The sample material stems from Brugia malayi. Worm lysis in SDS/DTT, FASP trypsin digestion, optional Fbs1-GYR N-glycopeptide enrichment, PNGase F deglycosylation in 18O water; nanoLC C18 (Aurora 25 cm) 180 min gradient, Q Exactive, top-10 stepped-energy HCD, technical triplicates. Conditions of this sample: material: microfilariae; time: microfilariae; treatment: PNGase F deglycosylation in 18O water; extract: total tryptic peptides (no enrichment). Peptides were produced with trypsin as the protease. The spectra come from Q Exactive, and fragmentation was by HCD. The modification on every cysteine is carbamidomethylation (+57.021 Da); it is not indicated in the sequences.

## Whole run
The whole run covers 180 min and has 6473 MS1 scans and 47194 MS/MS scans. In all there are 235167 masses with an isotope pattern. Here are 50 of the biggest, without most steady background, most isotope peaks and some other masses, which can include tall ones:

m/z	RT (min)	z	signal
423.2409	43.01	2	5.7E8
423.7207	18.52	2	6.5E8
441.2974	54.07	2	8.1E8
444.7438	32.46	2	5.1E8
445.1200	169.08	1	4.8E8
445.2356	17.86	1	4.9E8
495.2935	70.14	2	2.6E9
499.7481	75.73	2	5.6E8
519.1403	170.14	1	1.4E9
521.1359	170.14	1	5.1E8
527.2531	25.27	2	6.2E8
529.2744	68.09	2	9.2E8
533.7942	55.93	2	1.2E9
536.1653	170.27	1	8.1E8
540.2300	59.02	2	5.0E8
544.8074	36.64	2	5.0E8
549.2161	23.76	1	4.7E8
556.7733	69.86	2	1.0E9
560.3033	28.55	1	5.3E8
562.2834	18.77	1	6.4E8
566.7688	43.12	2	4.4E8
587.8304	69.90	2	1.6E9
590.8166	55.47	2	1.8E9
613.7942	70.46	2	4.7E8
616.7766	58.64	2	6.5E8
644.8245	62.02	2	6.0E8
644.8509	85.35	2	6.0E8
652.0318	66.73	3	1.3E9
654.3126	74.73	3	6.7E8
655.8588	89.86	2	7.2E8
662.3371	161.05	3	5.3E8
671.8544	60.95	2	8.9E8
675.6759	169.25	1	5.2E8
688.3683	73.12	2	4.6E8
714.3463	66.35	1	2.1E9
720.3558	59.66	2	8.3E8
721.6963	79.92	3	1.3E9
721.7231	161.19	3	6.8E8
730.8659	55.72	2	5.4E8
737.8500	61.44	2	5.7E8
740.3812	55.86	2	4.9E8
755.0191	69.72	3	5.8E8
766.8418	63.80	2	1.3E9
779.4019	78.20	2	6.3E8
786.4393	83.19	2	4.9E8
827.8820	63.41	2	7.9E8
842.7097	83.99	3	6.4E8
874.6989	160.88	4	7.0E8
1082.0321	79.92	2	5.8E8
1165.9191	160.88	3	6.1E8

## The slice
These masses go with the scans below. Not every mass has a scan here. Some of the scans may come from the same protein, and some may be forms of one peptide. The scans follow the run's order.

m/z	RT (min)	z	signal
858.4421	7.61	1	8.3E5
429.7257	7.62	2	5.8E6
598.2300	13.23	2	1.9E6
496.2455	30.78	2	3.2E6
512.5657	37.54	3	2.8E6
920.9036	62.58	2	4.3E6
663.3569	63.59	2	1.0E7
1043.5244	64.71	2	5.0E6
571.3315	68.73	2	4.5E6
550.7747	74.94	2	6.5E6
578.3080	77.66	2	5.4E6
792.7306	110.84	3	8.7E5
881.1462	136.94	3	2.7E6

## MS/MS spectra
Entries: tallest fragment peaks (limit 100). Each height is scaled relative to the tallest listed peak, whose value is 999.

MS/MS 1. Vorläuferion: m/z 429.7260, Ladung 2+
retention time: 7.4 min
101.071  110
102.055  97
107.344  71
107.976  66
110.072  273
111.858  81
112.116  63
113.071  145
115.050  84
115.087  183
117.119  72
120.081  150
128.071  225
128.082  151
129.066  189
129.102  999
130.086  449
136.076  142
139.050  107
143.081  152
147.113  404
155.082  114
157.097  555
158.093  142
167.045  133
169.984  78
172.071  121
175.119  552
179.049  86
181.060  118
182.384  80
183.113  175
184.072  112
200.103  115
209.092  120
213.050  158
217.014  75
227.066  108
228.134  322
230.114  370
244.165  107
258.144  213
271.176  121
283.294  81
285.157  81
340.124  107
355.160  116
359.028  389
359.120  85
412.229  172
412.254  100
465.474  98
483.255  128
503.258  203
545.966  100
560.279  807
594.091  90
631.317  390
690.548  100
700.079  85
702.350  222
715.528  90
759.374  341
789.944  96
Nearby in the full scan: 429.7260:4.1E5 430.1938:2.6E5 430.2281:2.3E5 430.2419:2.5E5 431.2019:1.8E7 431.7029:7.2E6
Top candidate: VGAAGGGNQK (99%)
Source protein: Bm4910 (Bm4910, A0A0K0JGP5)
Marked peaks: {"a(2)": 129.102, "y(6)": 560.279, "b(2)": 157.097, "y(1)-NH3": 130.086, "y(1)": 147.113, "y(7)": 631.317, "y(9)": 759.374, "b(3)": 228.134, "y(8)": 702.350, "y(2)-NH3": 258.144, "y(5)": 503.258, "GA internal": 129.066, "AA-CO internal": 115.087, "AA internal": 143.081, "GN internal": 172.071, "GAA internal": 200.103, "immonium Q": 101.071, "GG internal": 115.050}

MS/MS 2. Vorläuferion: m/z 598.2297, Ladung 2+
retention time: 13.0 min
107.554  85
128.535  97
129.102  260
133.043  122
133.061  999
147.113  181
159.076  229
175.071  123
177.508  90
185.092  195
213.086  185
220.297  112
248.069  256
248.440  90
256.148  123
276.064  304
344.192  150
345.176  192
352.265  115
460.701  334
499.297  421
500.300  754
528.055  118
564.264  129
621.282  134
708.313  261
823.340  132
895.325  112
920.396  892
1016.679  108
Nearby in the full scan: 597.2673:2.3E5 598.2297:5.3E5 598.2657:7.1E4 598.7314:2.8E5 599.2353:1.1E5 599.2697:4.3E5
Top candidate: DCPDSGSDQSK (99%)
Source protein: Bm4910 (Bm4910, A0A0K0JGP5)
Marked peaks: {"y(9)": 920.396, "y(9)²⁺": 460.701, "b(2)": 276.064, "y(7)": 708.313, "y(1)-H2O": 129.102, "a(2)": 248.069, "PD-CO internal": 185.092, "y(3)-NH3": 345.176, "PD internal": 213.086, "y(1)": 147.113, "y(3)-H2O": 344.192, "y(6)": 621.282, "y(8)": 823.340, "y(5)": 564.264, "immonium C(cam)": 133.043}

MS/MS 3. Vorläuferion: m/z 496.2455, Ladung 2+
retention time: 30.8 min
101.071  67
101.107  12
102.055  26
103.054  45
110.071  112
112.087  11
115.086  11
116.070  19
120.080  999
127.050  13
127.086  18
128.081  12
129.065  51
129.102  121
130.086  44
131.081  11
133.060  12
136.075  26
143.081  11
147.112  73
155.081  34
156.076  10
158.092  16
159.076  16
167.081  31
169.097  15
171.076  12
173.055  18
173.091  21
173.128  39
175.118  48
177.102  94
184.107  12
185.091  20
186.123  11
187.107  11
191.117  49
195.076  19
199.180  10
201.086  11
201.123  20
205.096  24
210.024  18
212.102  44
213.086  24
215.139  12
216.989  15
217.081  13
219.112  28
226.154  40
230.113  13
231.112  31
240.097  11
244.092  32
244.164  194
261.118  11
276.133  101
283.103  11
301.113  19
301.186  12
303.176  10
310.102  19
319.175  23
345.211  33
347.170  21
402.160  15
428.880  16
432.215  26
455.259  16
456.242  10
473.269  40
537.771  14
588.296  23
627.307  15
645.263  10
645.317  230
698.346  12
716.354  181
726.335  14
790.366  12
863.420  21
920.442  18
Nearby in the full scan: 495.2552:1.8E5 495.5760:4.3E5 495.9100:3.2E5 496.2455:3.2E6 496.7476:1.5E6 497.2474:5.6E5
Top candidate: AGFAGDQTPK (99%)
Source protein: BMA-ARP-1 (Bma-arp-1, A0A0J9XUT5)
Marked peaks: {"immonium F": 120.080, "y(6)": 645.317, "y(2)": 244.164, "y(7)": 716.354, "y(1)-H2O": 129.102, "b(3)": 276.133, "GF-CO internal": 177.102, "y(1)": 147.112, "a(2)": 101.071, "b(2)": 129.065, "FA-CO internal": 191.117, "y(1)-NH3": 130.086, "QT-H2O internal": 212.102, "y(4)": 473.269, "y(2)-H2O": 226.154, "y(3)": 345.211, "DQ internal": 244.092, "FA internal": 219.112, "y(8)²⁺": 432.215, "GF internal": 205.096, "y(5)": 588.296, "a(4)": 319.175, "b(4)": 347.170, "y(8)": 863.420, "GDQ internal": 301.113, "y(9)": 920.442, "GD internal": 173.055, "y(4)-H2O": 455.259, "GDQT internal": 402.160, "y(6)-H2O": 627.307, "QT internal": 230.113, "immonium K": 101.107, "y(7)-H2O": 698.346, "y(4)-NH3": 456.242}

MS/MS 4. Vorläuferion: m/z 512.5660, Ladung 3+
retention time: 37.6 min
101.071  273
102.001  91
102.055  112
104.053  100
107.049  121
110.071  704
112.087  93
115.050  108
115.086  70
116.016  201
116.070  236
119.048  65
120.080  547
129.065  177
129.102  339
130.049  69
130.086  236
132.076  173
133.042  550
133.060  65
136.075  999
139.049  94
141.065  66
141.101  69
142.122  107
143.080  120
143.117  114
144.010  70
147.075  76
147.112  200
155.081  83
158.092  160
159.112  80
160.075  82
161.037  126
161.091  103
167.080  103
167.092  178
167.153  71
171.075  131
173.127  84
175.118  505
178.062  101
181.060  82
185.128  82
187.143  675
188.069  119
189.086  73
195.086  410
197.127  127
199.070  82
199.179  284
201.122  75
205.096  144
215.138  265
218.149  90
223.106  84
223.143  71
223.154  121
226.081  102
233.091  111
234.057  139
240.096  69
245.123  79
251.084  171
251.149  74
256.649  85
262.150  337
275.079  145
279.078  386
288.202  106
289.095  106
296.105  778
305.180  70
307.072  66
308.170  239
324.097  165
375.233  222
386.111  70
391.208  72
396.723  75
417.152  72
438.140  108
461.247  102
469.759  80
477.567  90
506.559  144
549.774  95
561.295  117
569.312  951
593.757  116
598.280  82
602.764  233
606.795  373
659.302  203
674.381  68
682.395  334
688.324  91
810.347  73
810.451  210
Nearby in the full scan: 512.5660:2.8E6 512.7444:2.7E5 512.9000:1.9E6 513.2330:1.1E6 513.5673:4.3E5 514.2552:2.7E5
Top candidate: CYNCQQIGHISR (99%)
Source protein: Bm4910 (Bm4910, A0A0K0JGP5)
Marked peaks: {"immonium Y": 136.075, "y(5)": 569.312, "a(2)": 296.105, "immonium H": 110.071, "a(1)": 133.042, "y(1)": 175.118, "GH internal": 195.086, "y(10)²⁺": 606.795, "y(2)": 262.150, "y(6)": 682.395, "immonium Q": 101.071, "IGH internal": 308.170, "y(3)": 375.233, "y(7)": 810.451, "GH-CO internal": 167.092, "b(2)": 324.097, "y(1)-NH3": 158.092, "NC internal": 275.079, "p-H2O³⁺": 506.559, "HI-CO internal": 223.154, "b(3)": 438.140, "CQ internal": 289.095, "y(8)-NH3²⁺": 461.247, "y(9)²⁺": 549.774, "immonium R-NH3": 112.087, "y(11)²⁺": 688.324, "y(4)²⁺": 256.649, "IS-CO internal": 173.127, "y(10)-NH3²⁺": 598.280, "y(8)²⁺": 469.759, "y(2)-NH3": 245.123, "y(7)-H2O²⁺": 396.723, "IS internal": 201.122, "HI internal": 251.149, "CQQ internal": 417.152}

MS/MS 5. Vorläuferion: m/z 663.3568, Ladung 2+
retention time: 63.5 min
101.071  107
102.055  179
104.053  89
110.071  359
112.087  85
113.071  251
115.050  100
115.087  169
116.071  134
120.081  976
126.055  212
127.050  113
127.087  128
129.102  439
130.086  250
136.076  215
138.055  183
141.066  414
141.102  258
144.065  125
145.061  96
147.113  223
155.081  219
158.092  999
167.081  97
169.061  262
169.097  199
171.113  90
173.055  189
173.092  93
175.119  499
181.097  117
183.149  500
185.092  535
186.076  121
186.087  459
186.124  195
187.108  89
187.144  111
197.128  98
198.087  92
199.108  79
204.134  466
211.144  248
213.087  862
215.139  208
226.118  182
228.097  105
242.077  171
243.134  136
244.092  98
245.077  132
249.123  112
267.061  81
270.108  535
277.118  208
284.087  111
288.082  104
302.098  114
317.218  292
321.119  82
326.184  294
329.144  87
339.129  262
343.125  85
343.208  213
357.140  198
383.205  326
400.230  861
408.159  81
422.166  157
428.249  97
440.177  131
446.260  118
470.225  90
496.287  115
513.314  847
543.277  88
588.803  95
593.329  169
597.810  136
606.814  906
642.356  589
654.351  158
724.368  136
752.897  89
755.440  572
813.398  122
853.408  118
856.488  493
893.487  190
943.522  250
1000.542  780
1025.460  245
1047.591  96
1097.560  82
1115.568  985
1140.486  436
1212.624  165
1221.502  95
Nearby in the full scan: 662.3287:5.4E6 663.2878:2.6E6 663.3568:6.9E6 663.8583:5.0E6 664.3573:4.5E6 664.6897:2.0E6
Top candidate: LPDGSTLEIGPAR (99%)
Source protein: BMA-ARP-1 (Bma-arp-1, A0A0J9XUT5)
Marked peaks: {"y(1)-NH3": 158.092, "y(11)": 1115.568, "y(12)²⁺": 606.814, "PD internal": 213.087, "y(4)": 400.230, "y(5)": 513.314, "y(10)": 1000.542, "y(6)": 642.356, "y(7)": 755.440, "PDG internal": 270.108, "PD-CO internal": 185.092, "a(2)": 183.149, "y(1)": 175.119, "y(8)": 856.488, "y(4)-NH3": 383.205, "y(3)-NH3": 326.184, "PA-CO internal": 141.102, "y(9)": 943.522, "b(2)": 211.144, "GP internal": 155.081, "y(3)": 343.208, "TL internal": 215.139, "PA internal": 169.097, "PDGS internal": 357.140, "DG internal": 173.055, "GPA internal": 226.118, "immonium E": 102.055, "y(12)": 1212.624, "p-H2O²⁺": 654.351, "y(12)-H2O²⁺": 597.810, "LE internal": 243.134, "GP-CO internal": 127.087, "b(8)": 813.398, "y(5)-NH3": 496.287, "GS-H2O internal": 127.050, "TL-CO internal": 187.144, "TL-H2O internal": 197.128, "GS internal": 145.061, "IG internal": 171.113, "b(5)": 470.225, "immonium R-NH3": 112.087, "y(11)-H2O": 1097.560}

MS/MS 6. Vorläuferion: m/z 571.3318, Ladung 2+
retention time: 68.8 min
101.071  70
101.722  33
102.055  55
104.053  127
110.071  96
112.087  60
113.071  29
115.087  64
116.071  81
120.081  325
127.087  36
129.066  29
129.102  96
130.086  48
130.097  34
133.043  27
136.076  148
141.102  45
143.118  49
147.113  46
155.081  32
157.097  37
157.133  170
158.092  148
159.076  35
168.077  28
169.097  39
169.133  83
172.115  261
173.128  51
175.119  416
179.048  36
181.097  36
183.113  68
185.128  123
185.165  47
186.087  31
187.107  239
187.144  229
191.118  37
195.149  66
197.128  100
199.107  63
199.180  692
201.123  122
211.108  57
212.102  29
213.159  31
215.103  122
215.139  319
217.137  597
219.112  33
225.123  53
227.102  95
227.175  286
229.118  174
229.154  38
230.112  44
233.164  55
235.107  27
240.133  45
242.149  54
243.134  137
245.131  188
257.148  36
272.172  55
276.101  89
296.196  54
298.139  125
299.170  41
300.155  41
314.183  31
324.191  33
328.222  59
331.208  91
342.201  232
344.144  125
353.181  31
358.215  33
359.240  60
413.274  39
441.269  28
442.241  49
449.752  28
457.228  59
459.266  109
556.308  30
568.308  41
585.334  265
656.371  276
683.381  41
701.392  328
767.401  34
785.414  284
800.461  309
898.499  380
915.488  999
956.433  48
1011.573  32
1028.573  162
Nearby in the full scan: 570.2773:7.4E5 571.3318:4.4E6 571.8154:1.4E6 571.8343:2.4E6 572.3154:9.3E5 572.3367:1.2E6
Top candidate: ILDVELQGVR (99%)
Source protein: guanylate kinase (Bma-guk-1, A0A7I4KJD2)
Marked peaks: {"y(8)": 915.488, "a(2)": 199.180, "y(1)": 175.119, "y(6)": 701.392, "y(7)": 800.461, "b(2)": 227.175, "b(3)": 342.201, "y(9)": 1028.573, "y(1)-NH3": 158.092, "DVE internal": 344.144, "y(4)": 459.266, "y(3)": 331.208, "immonium Q": 101.071, "immonium R-NH3": 112.087, "LDVE internal": 457.228, "immonium E": 102.055, "y(4)-NH3": 442.241, "y(6)-H2O": 683.381, "LQG internal": 299.170, "a(4)": 413.274, "b(3)-H2O": 324.191, "y(3)-NH3": 314.183, "b(4)": 441.269}

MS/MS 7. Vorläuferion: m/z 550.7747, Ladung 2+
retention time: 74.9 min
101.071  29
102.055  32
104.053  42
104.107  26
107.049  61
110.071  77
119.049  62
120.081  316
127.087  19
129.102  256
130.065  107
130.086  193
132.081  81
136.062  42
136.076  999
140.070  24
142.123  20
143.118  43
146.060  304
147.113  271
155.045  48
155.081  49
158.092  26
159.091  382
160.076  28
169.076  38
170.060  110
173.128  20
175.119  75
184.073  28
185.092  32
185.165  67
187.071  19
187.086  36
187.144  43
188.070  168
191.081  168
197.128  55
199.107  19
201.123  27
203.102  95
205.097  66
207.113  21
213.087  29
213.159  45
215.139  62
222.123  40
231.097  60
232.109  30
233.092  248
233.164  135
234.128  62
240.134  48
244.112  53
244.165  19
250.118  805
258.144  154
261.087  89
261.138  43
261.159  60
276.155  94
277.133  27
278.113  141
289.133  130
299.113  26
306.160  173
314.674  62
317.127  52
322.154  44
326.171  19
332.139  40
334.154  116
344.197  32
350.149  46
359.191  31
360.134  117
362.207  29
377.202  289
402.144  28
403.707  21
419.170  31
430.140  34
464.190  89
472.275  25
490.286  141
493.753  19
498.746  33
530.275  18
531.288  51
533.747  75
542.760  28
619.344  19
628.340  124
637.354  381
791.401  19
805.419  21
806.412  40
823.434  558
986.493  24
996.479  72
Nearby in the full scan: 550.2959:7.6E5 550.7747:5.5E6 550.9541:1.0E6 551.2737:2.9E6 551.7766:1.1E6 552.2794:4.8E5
Top candidate: NYWFITEK (99%)
Source protein: guanylate kinase (Bma-guk-1, A0A7I4KJD2)
Marked peaks: {"immonium Y": 136.076, "a(2)": 250.118, "y(6)": 823.434, "immonium W": 159.091, "y(5)": 637.354, "immonium F": 120.081, "y(3)": 377.202, "y(1)": 147.113, "y(1)-H2O": 129.102, "y(1)-NH3": 130.086, "WF-CO internal": 306.160, "y(2)-H2O": 258.144, "b(2)": 278.113, "y(4)": 490.286, "FI-CO internal": 233.164, "WF internal": 334.154, "TE-CO internal": 203.102, "y(2)": 276.155, "b(2)-NH3": 261.087, "b(3)": 464.190, "IT internal": 215.139, "TE internal": 231.097, "FI internal": 261.159, "IT-H2O internal": 197.128, "YW internal": 350.149, "YW-CO internal": 322.154, "IT-CO internal": 187.144, "y(6)-NH3": 806.412, "FIT-H2O internal": 344.197, "immonium E": 102.055, "y(3)-H2O": 359.191, "TE-H2O internal": 213.087, "FIT internal": 362.207, "y(4)-H2O": 472.275, "y(7)": 986.493, "y(6)-H2O": 805.419, "y(6)-NH3²⁺": 403.707, "y(5)-H2O": 619.344, "y(7)²⁺": 493.753}

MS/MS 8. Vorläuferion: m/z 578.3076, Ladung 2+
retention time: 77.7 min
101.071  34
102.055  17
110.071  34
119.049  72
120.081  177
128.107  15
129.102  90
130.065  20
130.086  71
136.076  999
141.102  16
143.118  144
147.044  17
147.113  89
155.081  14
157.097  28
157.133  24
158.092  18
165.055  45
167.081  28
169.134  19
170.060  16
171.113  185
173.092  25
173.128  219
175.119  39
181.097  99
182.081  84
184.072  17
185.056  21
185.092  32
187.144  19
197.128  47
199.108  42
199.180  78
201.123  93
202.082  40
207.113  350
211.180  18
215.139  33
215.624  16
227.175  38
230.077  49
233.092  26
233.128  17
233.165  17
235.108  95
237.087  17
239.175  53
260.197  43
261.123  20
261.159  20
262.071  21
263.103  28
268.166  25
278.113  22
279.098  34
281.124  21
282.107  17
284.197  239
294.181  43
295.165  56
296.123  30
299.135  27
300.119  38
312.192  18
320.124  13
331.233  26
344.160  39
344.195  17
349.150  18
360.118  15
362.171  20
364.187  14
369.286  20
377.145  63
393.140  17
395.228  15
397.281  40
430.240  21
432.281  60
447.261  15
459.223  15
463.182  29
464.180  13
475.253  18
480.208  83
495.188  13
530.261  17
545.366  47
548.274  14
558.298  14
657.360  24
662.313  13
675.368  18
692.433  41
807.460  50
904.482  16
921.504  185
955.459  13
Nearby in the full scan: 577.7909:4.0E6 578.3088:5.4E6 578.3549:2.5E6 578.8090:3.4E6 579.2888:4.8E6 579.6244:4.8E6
Top candidate: AYNDFLTAIK (99%)
Source protein: guanylate kinase (Bma-guk-1, A0A7I4KJD2)
Marked peaks: {"immonium Y": 136.076, "a(2)": 207.113, "y(8)": 921.504, "immonium F": 120.081, "b(2)": 235.108, "y(1)-H2O": 129.102, "y(1)": 147.113, "y(1)-NH3": 130.086, "NDF internal": 377.145, "y(4)": 432.281, "y(7)": 807.460, "ND internal": 230.077, "LT-H2O internal": 197.128, "y(5)": 545.366, "y(2)": 260.197, "y(6)": 692.433, "ND-CO internal": 202.082, "LT internal": 215.139, "DF internal": 263.103, "y(3)": 331.233, "TA internal": 173.092, "YN internal": 278.113, "FL internal": 261.159, "LT-CO internal": 187.144, "b(3)": 349.150, "FL-CO internal": 233.165, "YND internal": 393.140, "y(8)-NH3": 904.482, "y(7)-H2O²⁺": 395.228, "TA-H2O internal": 155.081, "b(4)": 464.180}

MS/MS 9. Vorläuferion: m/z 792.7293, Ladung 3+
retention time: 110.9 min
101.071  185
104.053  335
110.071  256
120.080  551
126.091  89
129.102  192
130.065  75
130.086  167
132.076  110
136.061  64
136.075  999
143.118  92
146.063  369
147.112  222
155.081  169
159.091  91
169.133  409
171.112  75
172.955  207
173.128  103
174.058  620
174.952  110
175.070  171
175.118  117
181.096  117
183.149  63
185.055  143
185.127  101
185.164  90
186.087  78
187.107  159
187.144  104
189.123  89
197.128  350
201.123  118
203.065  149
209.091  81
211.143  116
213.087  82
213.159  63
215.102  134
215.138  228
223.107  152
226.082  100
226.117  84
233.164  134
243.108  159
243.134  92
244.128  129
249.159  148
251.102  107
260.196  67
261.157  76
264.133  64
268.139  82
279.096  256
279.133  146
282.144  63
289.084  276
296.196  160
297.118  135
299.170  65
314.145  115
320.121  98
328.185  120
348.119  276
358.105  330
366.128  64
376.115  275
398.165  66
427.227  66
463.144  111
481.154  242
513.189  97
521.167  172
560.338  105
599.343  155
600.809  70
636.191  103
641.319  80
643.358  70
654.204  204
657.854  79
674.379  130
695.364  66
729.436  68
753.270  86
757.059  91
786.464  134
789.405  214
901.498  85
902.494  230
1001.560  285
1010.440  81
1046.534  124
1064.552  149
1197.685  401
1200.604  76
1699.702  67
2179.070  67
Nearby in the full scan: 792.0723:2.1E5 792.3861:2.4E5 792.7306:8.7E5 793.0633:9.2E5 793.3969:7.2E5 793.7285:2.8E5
Top candidate: (ac)-MDSYDVIANQPVVIDNGSGVIK (99%)
Source protein: BMA-ARP-1 (Bma-arp-1, A0A0J9XUT5)
Marked peaks: {"immonium Y": 136.075, "b(1)": 174.058, "y(12)": 1197.685, "a(1)": 146.063, "immonium M": 104.053, "b(3)-H2O": 358.105, "y(10)": 1001.560, "b(2)": 289.084, "a(3)": 348.119, "b(3)": 376.115, "DSYD internal": 481.154, "y(9)": 902.494, "y(1)": 147.112, "y(8)": 789.405, "b(5)": 654.204, "y(1)-H2O": 129.102, "immonium Q": 101.071, "b(4)-H2O": 521.167, "y(1)-NH3": 130.086, "PVV internal": 296.196, "y(12)²⁺": 599.343, "y(7)": 674.379, "SGV internal": 244.128, "DVI internal": 328.185, "ANQ internal": 314.145, "y(6)": 560.338, "b(5)-H2O": 636.191, "b(6)": 753.270, "SGV-H2O internal": 226.117, "y(2)": 260.196, "IANQ internal": 427.227, "IAN internal": 299.170, "DSY internal": 366.128}

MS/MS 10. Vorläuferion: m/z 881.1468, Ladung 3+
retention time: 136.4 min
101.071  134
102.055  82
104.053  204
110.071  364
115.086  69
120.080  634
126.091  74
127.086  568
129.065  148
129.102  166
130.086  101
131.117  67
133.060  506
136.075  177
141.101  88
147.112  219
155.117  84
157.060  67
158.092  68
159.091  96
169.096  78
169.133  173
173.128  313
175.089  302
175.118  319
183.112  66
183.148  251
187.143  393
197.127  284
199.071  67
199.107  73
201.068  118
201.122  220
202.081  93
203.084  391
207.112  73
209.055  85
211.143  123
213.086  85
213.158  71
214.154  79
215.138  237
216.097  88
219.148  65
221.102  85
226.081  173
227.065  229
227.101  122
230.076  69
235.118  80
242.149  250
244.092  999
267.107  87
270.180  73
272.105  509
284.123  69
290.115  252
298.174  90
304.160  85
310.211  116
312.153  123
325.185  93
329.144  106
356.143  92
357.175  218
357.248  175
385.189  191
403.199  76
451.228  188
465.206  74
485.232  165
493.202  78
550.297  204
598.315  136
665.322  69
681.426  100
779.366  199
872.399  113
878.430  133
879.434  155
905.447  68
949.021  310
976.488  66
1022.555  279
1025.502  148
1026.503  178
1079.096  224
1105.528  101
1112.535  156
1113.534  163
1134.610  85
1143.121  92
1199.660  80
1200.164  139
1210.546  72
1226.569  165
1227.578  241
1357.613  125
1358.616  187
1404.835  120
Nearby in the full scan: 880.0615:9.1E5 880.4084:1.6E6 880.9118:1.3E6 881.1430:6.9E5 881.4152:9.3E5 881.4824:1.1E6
Top candidate: DQLQIFPEEHPVLLTEAPLNPLK (90%)
Source protein: BMA-ARP-1 (Bma-arp-1, A0A0J9XUT5)
Marked peaks: {"b(2)": 244.092, "immonium F": 120.080, "immonium H": 110.071, "y(17)²⁺": 949.021, "y(18)²⁺": 1022.555, "b(2)-NH3": 227.065, "y(19)²⁺": 1079.096, "y(1)": 147.112, "b(3)": 357.175, "y(3)": 357.248, "b(2)-H2O": 226.081, "y(1)-H2O": 129.102, "b(4)": 485.232, "y(21)²⁺ 13C": 1200.164, "b(5)": 598.315, "immonium Q": 101.071, "y(13)": 1404.835, "PVL internal": 310.211, "y(1)-NH3": 130.086, "y(6)": 681.426, "PLN internal": 325.185, "y(20)²⁺": 1143.121, "PEE internal": 356.143, "a(2)": 216.097, "y(20)-NH3²⁺": 1134.610, "immonium E": 102.055, "y(21)²⁺": 1199.660, "PEEH internal": 493.202}
Looks chimeric with: AMSIMNSFVNDVFER [z=2] - y(1) 175.118, b(2) 203.084, b(3) 290.115, y(2) 304.160, b(4) 403.199, y(3) 451.228, y(4) 550.297, y(5) 665.322, y(6) 779.366, y(7) 878.430, y(8) 1025.502, y(9) 1112.535, y(10) 1226.569, y(11) 1357.613

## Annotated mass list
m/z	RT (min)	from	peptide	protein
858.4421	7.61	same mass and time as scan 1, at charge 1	VGAAGGGNQK	Bm4910 (A0A0K0JGP5)
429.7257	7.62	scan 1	VGAAGGGNQK	Bm4910 (A0A0K0JGP5)
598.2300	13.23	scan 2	DCPDSGSDQSK	Bm4910 (A0A0K0JGP5)
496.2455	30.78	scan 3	AGFAGDQTPK	Bma-arp-1
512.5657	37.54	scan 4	CYNCQQIGHISR	Bm4910 (A0A0K0JGP5)
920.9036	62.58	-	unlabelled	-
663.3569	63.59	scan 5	LPDGSTLEIGPAR	Bma-arp-1
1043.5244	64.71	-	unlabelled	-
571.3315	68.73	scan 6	ILDVELQGVR	Bma-guk-1
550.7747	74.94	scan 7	NYWFITEK	Bma-guk-1
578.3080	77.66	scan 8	AYNDFLTAIK	Bma-guk-1
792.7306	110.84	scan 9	(ac)-MDSYDVIANQPVVIDNGSGVIK	Bma-arp-1
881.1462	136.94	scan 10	DQLQIFPEEHPVLLTEAPLNPLK	Bma-arp-1

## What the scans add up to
- Scans 1, 2 and 4: 3 peptides of Bm4910 (Bm4910, A0A0K0JGP5). These scans cover residues 93-102, 115-125 and 127-138 of its 147 residues.
- Scans 3, 5, 9 and 10: 4 peptides of BMA-ARP-1 (Bma-arp-1, A0A0J9XUT5). These scans cover residues 1-32, 97-119 and 243-255 of its 376 residues.
- Scans 6, 7 and 8: 3 peptides of guanylate kinase (Bma-guk-1, A0A7I4KJD2). These scans cover residues 60-67, 107-116 and 186-195 of its 207 residues.